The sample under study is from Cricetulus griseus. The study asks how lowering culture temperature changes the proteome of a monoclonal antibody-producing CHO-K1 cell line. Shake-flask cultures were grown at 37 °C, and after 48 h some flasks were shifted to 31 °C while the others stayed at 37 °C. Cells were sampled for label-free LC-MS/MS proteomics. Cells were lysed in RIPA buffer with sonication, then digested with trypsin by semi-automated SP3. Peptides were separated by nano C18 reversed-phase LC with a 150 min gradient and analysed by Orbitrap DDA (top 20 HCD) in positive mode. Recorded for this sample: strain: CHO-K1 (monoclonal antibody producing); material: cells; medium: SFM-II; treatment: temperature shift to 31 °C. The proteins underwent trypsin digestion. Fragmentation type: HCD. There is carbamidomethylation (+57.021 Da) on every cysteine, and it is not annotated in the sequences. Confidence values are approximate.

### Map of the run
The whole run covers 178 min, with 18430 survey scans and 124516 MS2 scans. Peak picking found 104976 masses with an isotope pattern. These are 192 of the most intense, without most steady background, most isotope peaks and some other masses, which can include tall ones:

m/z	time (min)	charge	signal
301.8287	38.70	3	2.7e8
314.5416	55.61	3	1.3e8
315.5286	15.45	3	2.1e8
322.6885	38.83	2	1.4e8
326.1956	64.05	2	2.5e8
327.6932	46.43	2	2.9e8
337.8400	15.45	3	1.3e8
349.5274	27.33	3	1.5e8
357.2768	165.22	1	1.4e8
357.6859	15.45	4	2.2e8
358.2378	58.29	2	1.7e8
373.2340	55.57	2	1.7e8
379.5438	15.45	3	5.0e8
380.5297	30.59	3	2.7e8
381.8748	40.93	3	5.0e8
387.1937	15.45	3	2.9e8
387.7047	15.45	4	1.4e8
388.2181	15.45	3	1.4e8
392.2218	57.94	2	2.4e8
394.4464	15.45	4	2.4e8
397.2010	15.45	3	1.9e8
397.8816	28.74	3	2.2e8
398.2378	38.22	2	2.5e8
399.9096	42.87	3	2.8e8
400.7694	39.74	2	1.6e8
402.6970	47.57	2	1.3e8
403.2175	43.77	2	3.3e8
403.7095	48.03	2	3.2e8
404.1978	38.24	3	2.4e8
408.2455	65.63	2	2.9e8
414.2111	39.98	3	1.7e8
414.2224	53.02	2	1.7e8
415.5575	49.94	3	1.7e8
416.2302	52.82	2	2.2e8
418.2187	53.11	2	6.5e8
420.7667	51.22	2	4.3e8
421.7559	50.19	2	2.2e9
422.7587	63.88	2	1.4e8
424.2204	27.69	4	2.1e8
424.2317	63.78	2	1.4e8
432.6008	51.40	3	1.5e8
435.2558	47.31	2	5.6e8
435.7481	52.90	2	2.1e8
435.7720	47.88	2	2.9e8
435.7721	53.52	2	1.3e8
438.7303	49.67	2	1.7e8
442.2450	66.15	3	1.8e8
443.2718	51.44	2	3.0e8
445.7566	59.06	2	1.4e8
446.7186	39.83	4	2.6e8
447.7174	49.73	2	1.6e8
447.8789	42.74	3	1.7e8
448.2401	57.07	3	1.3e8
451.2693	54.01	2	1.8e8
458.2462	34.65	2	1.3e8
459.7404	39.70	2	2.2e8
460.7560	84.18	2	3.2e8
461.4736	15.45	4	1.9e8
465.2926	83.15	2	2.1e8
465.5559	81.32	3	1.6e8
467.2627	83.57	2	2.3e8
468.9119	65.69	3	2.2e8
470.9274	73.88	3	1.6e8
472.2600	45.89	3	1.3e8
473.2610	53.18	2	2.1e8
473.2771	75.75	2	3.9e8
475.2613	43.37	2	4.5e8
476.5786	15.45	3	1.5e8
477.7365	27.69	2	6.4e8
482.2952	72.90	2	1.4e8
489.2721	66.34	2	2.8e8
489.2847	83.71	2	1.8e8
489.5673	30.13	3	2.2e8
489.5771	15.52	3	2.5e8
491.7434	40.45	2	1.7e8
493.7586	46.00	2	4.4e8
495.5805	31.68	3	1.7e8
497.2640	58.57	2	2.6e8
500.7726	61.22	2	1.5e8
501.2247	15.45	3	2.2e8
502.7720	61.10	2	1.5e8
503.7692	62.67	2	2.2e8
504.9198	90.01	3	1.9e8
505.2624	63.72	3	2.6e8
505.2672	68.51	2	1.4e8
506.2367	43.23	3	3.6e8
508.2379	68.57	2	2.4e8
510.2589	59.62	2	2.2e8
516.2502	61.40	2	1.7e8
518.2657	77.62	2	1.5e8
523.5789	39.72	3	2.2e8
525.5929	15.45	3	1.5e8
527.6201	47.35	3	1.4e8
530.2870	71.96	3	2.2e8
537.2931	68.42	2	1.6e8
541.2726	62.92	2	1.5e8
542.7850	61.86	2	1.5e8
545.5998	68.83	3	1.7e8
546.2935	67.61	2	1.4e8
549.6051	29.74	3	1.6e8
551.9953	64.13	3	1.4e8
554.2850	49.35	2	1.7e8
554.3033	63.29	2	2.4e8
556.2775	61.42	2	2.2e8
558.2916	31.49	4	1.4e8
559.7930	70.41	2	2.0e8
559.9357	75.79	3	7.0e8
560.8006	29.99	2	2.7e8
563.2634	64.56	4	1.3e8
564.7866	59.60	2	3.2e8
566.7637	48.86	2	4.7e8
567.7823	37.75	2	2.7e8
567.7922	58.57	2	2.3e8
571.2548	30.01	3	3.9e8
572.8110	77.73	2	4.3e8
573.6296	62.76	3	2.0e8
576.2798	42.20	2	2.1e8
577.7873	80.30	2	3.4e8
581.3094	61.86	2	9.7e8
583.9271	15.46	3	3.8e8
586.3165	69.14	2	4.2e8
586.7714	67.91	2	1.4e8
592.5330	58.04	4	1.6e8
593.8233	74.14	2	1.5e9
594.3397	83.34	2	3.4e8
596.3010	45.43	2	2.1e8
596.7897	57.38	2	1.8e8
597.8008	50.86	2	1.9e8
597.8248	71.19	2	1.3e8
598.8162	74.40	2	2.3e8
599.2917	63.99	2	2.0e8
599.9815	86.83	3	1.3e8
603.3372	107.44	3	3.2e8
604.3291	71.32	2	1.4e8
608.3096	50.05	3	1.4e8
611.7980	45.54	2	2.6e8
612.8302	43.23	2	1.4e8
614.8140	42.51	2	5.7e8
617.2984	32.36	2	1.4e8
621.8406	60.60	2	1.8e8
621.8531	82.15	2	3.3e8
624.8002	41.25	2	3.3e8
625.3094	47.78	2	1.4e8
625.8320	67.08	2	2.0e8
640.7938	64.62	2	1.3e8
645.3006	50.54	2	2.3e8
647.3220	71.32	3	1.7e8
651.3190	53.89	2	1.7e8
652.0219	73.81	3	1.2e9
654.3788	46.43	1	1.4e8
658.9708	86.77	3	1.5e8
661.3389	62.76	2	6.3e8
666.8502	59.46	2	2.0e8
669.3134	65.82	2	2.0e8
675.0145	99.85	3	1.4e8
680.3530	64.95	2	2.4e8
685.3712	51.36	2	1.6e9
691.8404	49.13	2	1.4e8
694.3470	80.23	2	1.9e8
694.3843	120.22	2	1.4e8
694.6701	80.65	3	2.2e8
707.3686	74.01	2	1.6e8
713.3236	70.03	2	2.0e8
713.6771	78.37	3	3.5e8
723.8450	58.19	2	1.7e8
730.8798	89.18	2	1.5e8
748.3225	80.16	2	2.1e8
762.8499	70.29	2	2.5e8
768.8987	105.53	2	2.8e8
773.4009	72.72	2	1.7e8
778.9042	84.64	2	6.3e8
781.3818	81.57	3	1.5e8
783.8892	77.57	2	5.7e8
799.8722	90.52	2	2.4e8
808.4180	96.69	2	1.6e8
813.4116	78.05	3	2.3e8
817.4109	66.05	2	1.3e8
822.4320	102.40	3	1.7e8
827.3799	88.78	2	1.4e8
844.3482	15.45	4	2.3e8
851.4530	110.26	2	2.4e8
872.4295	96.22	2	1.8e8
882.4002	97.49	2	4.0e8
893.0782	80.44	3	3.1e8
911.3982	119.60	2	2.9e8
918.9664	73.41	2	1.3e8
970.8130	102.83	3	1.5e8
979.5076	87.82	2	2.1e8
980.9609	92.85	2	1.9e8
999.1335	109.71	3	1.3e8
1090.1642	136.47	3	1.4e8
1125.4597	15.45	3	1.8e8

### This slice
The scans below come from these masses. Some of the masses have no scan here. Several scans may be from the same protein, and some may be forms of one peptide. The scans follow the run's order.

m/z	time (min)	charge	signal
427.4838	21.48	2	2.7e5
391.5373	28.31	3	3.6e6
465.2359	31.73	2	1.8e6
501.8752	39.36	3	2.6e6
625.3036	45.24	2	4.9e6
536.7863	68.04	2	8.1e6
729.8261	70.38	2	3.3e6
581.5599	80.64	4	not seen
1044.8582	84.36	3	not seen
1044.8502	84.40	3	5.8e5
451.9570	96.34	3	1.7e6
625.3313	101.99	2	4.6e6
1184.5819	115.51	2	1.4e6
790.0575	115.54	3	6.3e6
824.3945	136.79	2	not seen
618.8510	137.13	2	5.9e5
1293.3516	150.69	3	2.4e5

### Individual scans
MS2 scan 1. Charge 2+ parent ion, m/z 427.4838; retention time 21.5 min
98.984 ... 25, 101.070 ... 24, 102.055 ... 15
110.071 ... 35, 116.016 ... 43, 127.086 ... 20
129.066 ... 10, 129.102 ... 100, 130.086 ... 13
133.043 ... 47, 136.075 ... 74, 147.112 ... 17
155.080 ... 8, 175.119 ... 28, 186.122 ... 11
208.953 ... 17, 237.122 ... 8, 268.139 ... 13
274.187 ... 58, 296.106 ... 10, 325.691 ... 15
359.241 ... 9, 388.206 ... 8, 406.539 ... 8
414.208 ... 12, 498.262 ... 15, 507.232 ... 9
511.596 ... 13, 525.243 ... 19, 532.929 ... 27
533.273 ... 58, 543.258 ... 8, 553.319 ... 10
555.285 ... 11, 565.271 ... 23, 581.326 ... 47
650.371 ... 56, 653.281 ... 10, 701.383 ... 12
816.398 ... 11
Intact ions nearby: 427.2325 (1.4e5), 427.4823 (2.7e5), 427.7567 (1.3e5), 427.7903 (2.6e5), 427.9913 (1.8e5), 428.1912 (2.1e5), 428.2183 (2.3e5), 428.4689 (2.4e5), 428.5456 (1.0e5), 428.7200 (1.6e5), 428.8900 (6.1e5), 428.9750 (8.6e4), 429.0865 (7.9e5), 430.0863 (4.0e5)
Assigned peaks: no ion series assigned
Peptide call: unassigned

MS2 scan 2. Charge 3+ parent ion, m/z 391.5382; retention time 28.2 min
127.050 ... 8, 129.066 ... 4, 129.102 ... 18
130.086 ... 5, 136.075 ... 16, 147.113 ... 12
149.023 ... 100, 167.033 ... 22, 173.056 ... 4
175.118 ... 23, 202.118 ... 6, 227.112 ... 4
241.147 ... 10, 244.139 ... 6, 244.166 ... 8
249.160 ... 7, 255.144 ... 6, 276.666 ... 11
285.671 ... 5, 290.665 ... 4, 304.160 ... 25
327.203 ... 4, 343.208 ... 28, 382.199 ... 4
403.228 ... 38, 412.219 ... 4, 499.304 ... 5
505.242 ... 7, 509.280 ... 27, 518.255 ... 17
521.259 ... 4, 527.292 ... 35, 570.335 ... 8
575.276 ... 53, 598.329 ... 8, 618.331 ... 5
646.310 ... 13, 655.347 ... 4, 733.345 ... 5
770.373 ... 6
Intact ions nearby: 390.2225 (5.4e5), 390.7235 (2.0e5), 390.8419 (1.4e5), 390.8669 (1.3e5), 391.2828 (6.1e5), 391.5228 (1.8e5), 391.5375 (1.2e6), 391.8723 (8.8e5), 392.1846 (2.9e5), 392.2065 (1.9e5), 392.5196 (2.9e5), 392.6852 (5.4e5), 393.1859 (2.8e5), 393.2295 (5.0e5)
Assigned peaks:
int AG 129.066
int GD 173.056
y1 175.118
y3++ 202.118
b2-NH3 227.112
b2 244.139
b5-H2O++ 255.144
b6-H2O++ 290.665
y2 304.160
b3 343.208
y3 403.228
b5-H2O 509.280
y4 518.255
b5 527.292
a6 570.335
y5 575.276
b6 598.329
y6 646.310
b7 655.347
y7 733.345
b8 770.373
Peptide call: SRVPSAGDVER, very high
Protein: Mitochondrial import receptor subunit TOM34 (Tomm34, A0A3L7HDR5)

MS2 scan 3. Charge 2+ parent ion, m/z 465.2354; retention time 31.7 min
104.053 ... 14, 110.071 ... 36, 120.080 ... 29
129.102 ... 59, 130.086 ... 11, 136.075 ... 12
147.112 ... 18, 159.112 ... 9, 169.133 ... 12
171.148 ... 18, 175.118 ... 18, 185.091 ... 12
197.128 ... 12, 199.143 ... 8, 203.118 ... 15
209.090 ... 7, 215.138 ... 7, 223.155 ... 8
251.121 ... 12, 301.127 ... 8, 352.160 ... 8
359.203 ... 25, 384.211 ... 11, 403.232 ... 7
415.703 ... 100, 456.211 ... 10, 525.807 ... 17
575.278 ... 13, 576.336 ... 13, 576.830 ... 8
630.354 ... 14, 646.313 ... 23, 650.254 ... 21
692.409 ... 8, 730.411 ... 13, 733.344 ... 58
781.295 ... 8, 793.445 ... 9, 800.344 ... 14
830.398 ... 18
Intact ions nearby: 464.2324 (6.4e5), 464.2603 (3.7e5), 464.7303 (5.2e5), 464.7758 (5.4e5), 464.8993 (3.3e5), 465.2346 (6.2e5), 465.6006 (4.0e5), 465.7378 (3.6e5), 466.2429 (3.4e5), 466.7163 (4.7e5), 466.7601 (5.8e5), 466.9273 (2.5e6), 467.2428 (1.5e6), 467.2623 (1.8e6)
Compared with scan 2, the neutral mass is about 243.14 Da lighter. The peaks in common include that scan's y1, y3, y5, y6 and y7.
Assigned peaks:
a2 169.133
y1 175.118
b2 197.128
y4-NH3++ 251.121
y3 403.232
y8++ 415.703
y5 575.278
y6 646.313
y7 733.344
y8 830.398
Peptide call: VPSAGDVER, very high
Protein: Mitochondrial import receptor subunit TOM34 (Tomm34, A0A3L7HDR5)

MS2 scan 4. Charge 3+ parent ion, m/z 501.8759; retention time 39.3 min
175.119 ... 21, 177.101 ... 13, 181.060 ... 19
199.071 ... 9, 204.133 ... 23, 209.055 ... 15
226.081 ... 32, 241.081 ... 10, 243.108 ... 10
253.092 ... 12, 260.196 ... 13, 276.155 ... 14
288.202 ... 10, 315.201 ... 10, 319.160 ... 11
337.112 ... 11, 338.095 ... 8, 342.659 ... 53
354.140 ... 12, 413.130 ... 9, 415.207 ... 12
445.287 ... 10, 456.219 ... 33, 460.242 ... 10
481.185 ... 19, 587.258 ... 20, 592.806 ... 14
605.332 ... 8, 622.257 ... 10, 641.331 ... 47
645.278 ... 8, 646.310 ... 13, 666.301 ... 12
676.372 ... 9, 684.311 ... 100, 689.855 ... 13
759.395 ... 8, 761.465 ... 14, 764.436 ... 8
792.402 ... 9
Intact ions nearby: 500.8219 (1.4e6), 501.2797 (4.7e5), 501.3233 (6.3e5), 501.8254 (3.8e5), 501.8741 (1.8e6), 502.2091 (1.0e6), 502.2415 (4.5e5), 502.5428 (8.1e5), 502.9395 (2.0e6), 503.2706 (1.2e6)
Assigned peaks:
y2 204.133
b2-H2O 226.081
int NQ 243.108
int HD 253.092
y3 319.160
y6++ 342.659
b3-H2O 354.140
y4 456.219
int PMHD 481.185
y5 587.258
y11-NH3++ 622.257
y6-H2O 666.301
y6 684.311
Peptide call: ENQEDGFPMHDGK, high
Protein: heme oxygenase (biliverdin-producing) (H671_7g18653, A0A061HW86)

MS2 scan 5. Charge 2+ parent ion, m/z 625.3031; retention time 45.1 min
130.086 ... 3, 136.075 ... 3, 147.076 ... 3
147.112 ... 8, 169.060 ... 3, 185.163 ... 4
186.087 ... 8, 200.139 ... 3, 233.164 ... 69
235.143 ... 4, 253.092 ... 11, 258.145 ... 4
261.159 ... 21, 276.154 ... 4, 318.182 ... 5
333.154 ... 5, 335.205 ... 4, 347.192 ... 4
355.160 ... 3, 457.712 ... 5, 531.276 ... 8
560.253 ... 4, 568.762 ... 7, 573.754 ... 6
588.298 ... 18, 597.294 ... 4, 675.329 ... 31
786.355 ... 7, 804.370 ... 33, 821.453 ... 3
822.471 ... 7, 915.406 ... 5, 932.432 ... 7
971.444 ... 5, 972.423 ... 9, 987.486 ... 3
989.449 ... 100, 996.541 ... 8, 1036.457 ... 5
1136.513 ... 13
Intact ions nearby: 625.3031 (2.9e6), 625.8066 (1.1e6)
Assigned peaks:
y1-NH3 130.086
y1 147.112
int GQ 186.087
a2 233.164
y2-H2O 258.145
b2 261.159
y2 276.154
b3 318.182
int FGQ 333.154
y3 347.192
y9-H2O++ 457.712
y5 531.276
y11-NH3++ 560.253
y11++ 568.762
y6 588.298
y7 675.329
y8-H2O 786.355
y8 804.370
y9-NH3 915.406
y9 932.432
y10-H2O 971.444
y10-NH3 972.423
y10 989.449
y11 1136.513
Peptide call: LFGQESGPSAEK, very high
Protein: FUN14 domain-containing protein 2 (Fundc2, G3HV88)

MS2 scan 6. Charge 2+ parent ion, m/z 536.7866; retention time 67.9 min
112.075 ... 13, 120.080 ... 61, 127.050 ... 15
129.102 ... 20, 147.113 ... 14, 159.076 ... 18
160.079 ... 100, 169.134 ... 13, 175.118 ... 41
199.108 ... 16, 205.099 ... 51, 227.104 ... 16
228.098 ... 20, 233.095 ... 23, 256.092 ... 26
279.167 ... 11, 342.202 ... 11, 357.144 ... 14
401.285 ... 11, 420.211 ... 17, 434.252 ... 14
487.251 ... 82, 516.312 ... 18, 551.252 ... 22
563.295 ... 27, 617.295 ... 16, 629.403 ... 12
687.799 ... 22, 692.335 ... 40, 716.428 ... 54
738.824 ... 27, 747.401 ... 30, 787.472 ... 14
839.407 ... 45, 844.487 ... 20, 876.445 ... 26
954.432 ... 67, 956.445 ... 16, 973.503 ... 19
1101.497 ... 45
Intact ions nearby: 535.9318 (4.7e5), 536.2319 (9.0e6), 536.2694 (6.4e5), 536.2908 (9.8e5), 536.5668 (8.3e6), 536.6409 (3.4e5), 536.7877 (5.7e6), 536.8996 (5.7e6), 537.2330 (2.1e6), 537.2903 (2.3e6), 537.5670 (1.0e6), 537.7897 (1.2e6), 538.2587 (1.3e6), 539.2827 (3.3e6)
Assigned peaks:
y1 175.118
y3 401.285
y4 516.312
y6 716.428
y7 787.472
y8 844.487
Peptide call: GGGGGASLDLLR, very high
Protein: Large ribosomal subunit protein uL15m (Mrpl15, A0A3L7I9A7)
Likely co-fragmented peptide: MTGSEFDFEEMKR (3+, m/z 536.23): b2 233.095, y3 434.252, y4 563.295, y5 692.335, y6 839.407, y7 954.432, y8 1101.497

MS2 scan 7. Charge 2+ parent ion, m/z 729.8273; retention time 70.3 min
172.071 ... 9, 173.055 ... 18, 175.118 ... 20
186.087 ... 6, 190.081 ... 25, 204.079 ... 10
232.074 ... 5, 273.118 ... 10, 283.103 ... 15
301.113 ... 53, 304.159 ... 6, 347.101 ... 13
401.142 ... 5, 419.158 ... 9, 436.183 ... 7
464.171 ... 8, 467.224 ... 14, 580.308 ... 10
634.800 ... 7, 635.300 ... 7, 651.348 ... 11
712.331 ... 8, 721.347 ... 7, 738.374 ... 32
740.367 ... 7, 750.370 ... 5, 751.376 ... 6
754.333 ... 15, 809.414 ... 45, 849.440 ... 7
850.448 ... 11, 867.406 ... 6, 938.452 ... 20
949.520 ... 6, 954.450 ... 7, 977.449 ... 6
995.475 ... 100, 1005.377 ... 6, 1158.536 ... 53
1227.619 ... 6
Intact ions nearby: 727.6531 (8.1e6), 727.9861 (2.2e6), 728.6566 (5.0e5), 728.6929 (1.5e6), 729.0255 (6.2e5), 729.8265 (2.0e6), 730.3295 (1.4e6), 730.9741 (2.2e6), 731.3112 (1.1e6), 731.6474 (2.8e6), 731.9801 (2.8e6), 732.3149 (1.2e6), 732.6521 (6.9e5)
Assigned peaks:
b2 173.055
y1 175.118
int GQ 186.087
a3 273.118
b3-H2O 283.103
b3 301.113
y2 304.159
a4 436.183
b4 464.171
y3 467.224
y4 580.308
y11-H2O++ 634.800
y11-H2O++ isotope 635.300
y5 651.348
y6-NH3 721.347
y6 738.374
y7 809.414
y8 938.452
y9 995.475
y10 1158.536
Peptide call: N[+0.9840]GQYGEASALYER, high
Protein: Mitochondrial import receptor subunit TOM34 (Tomm34, A0A3L7HDR5)

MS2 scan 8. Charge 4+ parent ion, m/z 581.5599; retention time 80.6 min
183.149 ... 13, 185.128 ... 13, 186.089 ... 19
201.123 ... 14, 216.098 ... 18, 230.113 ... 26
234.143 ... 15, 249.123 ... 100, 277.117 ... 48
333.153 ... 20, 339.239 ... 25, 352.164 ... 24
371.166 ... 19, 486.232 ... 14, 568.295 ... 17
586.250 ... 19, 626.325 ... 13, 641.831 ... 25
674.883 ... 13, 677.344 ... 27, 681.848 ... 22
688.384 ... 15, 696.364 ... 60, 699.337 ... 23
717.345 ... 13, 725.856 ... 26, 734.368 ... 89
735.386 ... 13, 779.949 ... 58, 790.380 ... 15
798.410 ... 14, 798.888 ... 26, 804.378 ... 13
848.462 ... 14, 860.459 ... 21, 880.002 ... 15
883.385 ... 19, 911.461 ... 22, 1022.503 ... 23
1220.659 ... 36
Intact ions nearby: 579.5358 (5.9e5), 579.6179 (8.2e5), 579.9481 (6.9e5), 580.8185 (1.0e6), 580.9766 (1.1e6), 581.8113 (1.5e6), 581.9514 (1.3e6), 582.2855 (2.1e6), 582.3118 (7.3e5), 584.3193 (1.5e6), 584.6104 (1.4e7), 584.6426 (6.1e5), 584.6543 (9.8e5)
Assigned peaks:
y2 234.143
int PLK 339.239
y4 486.232
b13-NH3++ 641.831
y12++ 674.883
y6 696.364
y14++ 779.949
y16++ 880.002
y8 911.461
y11 1220.659
Peptide call: ASDGSFSLPLKPVISQPIHDSK, high
Protein: Nuclear factor NF-kappa-B p100 subunit (Nfkb2, A0A9J7JKN4)

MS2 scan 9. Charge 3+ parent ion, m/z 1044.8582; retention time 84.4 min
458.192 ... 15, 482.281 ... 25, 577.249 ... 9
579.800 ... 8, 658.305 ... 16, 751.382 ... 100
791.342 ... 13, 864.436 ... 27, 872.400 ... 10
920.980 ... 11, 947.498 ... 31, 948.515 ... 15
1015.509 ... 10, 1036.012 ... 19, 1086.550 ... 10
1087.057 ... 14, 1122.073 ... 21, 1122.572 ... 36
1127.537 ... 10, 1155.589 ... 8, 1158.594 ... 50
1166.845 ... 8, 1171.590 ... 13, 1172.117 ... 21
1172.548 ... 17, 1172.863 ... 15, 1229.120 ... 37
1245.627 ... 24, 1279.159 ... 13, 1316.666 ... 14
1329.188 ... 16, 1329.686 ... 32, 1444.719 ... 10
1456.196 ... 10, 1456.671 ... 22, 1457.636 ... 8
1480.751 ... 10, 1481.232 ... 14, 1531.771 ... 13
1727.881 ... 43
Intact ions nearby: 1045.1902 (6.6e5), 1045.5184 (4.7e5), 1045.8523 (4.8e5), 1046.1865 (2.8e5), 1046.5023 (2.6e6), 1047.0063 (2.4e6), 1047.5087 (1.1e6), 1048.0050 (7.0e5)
Assigned peaks:
b5-H2O 458.192
y4 482.281
b6 577.249
y11++ 579.800
b7-H2O 658.305
y7 751.382
b8 791.342
y17++ 864.436
b9-H2O 872.400
y18++ 920.980
y9 947.498
y20++ 1036.012
y21++ 1086.550
y21++ isotope 1087.057
y22++ 1122.073
y22++ isotope 1122.572
y11 1158.594
y23++ 1171.590
y24++ 1229.120
y12 1245.627
y13 1316.666
y26++ 1329.188
y26++ isotope 1329.686
y14 1444.719
y29++ 1480.751
y15 1531.771
y17 1727.881
Peptide call: ATSSETVDVATTELPVSQASPNPVPGDGLHR, high
Protein: Target of EGR1 protein 1 (Toe1, A0A8C2MY50)

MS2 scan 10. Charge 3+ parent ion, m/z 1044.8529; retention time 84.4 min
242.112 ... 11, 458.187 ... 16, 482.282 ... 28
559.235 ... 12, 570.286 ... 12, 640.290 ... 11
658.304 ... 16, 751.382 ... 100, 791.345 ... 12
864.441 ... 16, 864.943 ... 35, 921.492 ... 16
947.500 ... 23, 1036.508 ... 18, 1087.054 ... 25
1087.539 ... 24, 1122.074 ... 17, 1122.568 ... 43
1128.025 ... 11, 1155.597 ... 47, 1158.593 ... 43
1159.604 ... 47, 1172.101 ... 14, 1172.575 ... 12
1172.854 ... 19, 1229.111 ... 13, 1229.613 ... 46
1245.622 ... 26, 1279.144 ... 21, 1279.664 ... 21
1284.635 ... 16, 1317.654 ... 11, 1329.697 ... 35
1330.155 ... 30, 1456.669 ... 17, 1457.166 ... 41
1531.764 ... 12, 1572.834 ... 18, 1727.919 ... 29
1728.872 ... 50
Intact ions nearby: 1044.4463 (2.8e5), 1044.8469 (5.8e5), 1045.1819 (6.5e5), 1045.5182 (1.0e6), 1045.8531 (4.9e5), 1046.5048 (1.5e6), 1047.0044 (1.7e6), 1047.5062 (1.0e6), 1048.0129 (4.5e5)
The same precursor as scan 9 and at about the same time. Recurring here: scan 9's y7, y9, y11, y12, y15, y17++, y22++ and y24++.
Assigned peaks:
b3-H2O 242.112
b5-H2O 458.187
y4 482.282
b6-H2O 559.235
int PVSQAS 570.286
b7-H2O 658.304
y7 751.382
b8 791.345
y17++ 864.441
y9 947.500
y22++ 1122.074
y22++ isotope 1122.568
y11 1158.593
y11 isotope 1159.604
y24++ 1229.111
y12 1245.622
y15 1531.764
Peptide call: ATSSETVDVATTELPVSQASPNPVPGDGLHR, high
Protein: Target of EGR1 protein 1 (Toe1, A0A8C2MY50)

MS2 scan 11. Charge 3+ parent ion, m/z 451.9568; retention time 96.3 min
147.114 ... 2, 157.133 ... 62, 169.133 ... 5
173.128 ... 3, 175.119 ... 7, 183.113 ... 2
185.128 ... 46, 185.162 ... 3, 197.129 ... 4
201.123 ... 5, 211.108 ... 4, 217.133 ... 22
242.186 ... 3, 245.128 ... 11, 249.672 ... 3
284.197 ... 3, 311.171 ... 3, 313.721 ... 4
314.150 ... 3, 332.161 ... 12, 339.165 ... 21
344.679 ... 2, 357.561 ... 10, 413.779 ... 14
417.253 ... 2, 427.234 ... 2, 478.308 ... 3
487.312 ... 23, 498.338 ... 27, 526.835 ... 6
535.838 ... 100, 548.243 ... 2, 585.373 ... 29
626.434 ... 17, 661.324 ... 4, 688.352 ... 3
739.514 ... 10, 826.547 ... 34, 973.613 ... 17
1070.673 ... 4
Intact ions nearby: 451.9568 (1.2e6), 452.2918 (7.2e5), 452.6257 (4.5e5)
Assigned peaks:
a2 157.133
int VP-CO 169.133
int SI-CO 173.128
y1 175.119
int SI-H2O 183.113
b2 185.128
int VP 197.129
int SI 201.123
int PF-CO 217.133
int IK 242.186
int PF 245.128
y4++ 249.672
b3 284.197
y5++ 313.721
int PFS-H2O 314.150
int PFS 332.161
y9+++ 357.561
y7++ 413.779
y8-H2O++ 478.308
y8++ 487.312
y4 498.338
y9-H2O++ 526.835
y9++ 535.838
y10++ 585.373
y5 626.434
y6 739.514
y7 826.547
y8 973.613
y9 1070.673
Peptide call: ALVPFSIKPLLR, very high
Protein: Mitochondrial import receptor subunit TOM34 (Tomm34, A0A3L7HDR5)

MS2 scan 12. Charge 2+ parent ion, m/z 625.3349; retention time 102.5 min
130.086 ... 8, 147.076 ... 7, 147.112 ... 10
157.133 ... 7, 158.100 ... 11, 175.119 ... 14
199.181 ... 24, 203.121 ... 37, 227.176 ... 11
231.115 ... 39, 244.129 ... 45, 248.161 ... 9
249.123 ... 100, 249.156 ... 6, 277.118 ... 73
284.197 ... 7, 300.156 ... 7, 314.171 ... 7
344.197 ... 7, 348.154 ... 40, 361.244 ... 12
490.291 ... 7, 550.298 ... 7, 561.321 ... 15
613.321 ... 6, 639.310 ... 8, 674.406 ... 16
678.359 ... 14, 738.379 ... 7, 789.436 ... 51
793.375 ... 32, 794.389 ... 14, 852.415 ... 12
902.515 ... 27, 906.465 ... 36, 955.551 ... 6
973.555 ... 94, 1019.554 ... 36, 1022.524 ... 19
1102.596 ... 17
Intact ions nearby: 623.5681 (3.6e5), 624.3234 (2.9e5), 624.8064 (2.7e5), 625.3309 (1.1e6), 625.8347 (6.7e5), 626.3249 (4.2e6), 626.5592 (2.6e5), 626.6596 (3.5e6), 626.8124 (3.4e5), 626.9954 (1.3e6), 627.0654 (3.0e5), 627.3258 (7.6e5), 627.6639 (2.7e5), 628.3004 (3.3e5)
Assigned peaks:
y1-NH3 130.086
y1 147.112
y2 248.161
a2 249.123
b2 277.118
int ALD 300.156
int EAL 314.171
b3 348.154
y3 361.244
y4 490.291
y5 561.321
y6 674.406
y7 789.436
y8 902.515
y9-H2O 955.551
y9 973.555
y10 1102.596
Peptide call: FEALDLAELTK, very high
Protein: FUN14 domain-containing protein 2 (Fundc2, G3HV88)

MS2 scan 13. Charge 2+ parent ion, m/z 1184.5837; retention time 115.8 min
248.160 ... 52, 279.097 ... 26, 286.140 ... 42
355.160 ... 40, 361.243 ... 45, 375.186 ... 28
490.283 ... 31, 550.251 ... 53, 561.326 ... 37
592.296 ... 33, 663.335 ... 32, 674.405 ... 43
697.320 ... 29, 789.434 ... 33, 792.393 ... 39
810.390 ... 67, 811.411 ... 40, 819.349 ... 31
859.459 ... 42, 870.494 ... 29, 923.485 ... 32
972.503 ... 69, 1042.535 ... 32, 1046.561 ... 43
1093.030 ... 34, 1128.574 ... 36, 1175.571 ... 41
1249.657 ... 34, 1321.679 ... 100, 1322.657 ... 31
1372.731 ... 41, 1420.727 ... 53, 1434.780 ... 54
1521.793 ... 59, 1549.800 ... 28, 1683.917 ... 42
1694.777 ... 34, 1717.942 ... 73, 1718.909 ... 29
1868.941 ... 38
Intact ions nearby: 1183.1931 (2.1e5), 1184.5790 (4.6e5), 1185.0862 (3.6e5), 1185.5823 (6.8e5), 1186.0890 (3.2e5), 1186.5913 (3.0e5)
Compared with scan 12, this peptide measures about 1118.50 Da heavier. The peaks in common include that scan's y2, y3, y4, y5, y6 and y7.
Assigned peaks:
y2 248.160
b3 286.140
b4-H2O 355.160
y3 361.243
y4 490.283
y5 561.326
y6 674.405
y7 789.434
b8 819.349
parent-H2O++ 1175.571
y11 1249.657
y13 1434.780
y14 1549.800
b16 1694.777
Peptide call: [+42.0106]-AATSQGNFDGKFEALDLAELTK, high
Protein: FUN14 domain-containing protein 2 (Fundc2, G3HV88)

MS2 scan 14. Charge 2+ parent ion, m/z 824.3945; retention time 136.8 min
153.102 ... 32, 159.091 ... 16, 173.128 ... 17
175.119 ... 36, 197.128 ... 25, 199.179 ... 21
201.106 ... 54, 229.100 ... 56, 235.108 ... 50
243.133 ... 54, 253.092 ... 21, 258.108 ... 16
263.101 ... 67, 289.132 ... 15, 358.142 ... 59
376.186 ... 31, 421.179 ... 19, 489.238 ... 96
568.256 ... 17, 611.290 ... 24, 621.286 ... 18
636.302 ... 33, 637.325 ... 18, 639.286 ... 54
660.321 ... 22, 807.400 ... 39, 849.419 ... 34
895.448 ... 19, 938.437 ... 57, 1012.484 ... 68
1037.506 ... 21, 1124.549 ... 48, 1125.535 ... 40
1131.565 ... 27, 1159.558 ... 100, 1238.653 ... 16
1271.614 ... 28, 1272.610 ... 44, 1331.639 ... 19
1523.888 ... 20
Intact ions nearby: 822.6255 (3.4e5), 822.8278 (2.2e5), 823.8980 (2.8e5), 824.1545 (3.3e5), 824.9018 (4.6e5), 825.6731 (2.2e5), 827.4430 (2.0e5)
Assigned peaks:
y2-H2O 243.133
b2 253.092
int PME 358.142
b4 421.179
y4 489.238
b5 568.256
a6 611.290
b6-H2O 621.286
y5 636.302
b6 639.286
b8 849.419
b9 1012.484
a10 1131.565
b10 1159.558
Peptide call: DHPAFAPLYFPMEL, very high
Protein: heme oxygenase (biliverdin-producing) (H671_7g18653, A0A061HW86)

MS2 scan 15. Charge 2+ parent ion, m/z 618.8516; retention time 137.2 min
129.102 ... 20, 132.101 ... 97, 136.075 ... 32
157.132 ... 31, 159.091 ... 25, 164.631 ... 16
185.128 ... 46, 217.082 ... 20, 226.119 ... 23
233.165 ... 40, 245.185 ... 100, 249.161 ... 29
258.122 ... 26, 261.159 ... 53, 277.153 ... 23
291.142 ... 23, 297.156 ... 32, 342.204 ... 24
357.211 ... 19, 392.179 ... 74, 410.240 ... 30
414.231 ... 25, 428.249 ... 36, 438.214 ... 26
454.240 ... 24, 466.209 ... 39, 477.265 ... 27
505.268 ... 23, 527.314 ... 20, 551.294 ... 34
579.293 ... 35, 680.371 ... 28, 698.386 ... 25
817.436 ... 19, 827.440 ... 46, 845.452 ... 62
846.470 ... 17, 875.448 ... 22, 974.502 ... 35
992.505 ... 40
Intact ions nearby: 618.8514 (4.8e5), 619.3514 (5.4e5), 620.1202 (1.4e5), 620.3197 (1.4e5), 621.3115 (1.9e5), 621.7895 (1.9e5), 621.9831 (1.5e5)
Assigned peaks:
y1 132.101
a2 157.132
b2 185.128
int FL-CO 233.165
y2 245.185
int FL 261.159
b4 357.211
b5-H2O 410.240
b5 428.249
b6 527.314
b9-H2O 680.371
b9 698.386
b10-H2O 827.440
b10 845.452
b11-H2O 974.502
b11 992.505
Peptide call: LAATAVGGGFFLL, very high
Protein: FUN14 domain-containing protein 2 (Fundc2, G3HV88)

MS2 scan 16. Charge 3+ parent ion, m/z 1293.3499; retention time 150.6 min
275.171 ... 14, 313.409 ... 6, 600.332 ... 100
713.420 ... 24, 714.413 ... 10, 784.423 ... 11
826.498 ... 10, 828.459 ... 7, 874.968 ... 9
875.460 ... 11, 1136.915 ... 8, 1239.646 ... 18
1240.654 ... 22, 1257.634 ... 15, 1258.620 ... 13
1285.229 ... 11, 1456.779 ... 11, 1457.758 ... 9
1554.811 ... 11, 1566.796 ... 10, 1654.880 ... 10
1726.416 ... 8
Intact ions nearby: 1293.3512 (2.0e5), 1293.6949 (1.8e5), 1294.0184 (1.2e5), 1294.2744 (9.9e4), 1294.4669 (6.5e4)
Assigned peaks:
y3 275.171
y6 600.332
y7 713.420
y8 826.498
b13-H2O 1239.646
b13-H2O isotope 1240.654
b13 1257.634
y15 1554.811
Peptide call: VTVEPQASGTSSLPLVSLFFYVVTDGQEVLLPEVGAK selected as M+1, very low; or VTVEPQASGTSSLPLVSLFFYVVTDGQ[+0.9840]EVLLPEVGAK, very low
Protein: Mannosyl-oligosaccharide glucosidase (Mogs, A0A9J7K0I4), if the peptide is right

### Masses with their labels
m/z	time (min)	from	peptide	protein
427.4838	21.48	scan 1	unlabelled	-
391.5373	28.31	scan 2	SRVPSAGDVER	Tomm34
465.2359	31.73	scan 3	VPSAGDVER	Tomm34
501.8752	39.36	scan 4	ENQEDGFPMHDGK	heme oxygenase (biliverdin-producing) (A0A061HW86)
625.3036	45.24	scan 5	LFGQESGPSAEK	Fundc2
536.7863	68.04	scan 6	GGGGGASLDLLR	Mrpl15
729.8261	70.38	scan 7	N[+0.9840]GQYGEASALYER	Tomm34
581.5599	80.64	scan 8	ASDGSFSLPLKPVISQPIHDSK	Nfkb2
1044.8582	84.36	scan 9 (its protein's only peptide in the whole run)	ATSSETVDVATTELPVSQASPNPVPGDGLHR	Toe1 (rests on one peptide)
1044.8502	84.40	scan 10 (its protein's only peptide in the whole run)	ATSSETVDVATTELPVSQASPNPVPGDGLHR	Toe1 (rests on one peptide)
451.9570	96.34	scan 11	ALVPFSIKPLLR	Tomm34
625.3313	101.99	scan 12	FEALDLAELTK	Fundc2
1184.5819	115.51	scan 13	[+42.0106]-AATSQGNFDGKFEALDLAELTK	Fundc2
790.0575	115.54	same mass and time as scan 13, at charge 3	[+42.0106]-AATSQGNFDGKFEALDLAELTK	Fundc2
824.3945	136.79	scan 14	DHPAFAPLYFPMEL	heme oxygenase (biliverdin-producing) (A0A061HW86)
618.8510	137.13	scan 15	LAATAVGGGFFLL	Fundc2
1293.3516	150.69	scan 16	VTVEPQASGTSSLPLVSLFFYVVTDGQEVLLPEVGAK selected as M+1 (only a guess)	Mogs, if the peptide is right

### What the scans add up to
- Scans 2, 3, 7 and 11: 4 peptides of Mitochondrial import receptor subunit TOM34 (Tomm34, A0A3L7HDR5). These scans cover residues 22-34, 79-90 and 180-190 of its 307 residues.
- Scans 4 and 14: 2 peptides of heme oxygenase (biliverdin-producing) (H671_7g18653, A0A061HW86). These scans cover residues 122-135 and 279-291 of its 348 residues.
- Scans 5, 12, 13 and 15: 4 peptides of FUN14 domain-containing protein 2 (Fundc2, G3HV88). These scans cover residues 2-23, 31-42 and 69-81 of its 151 residues.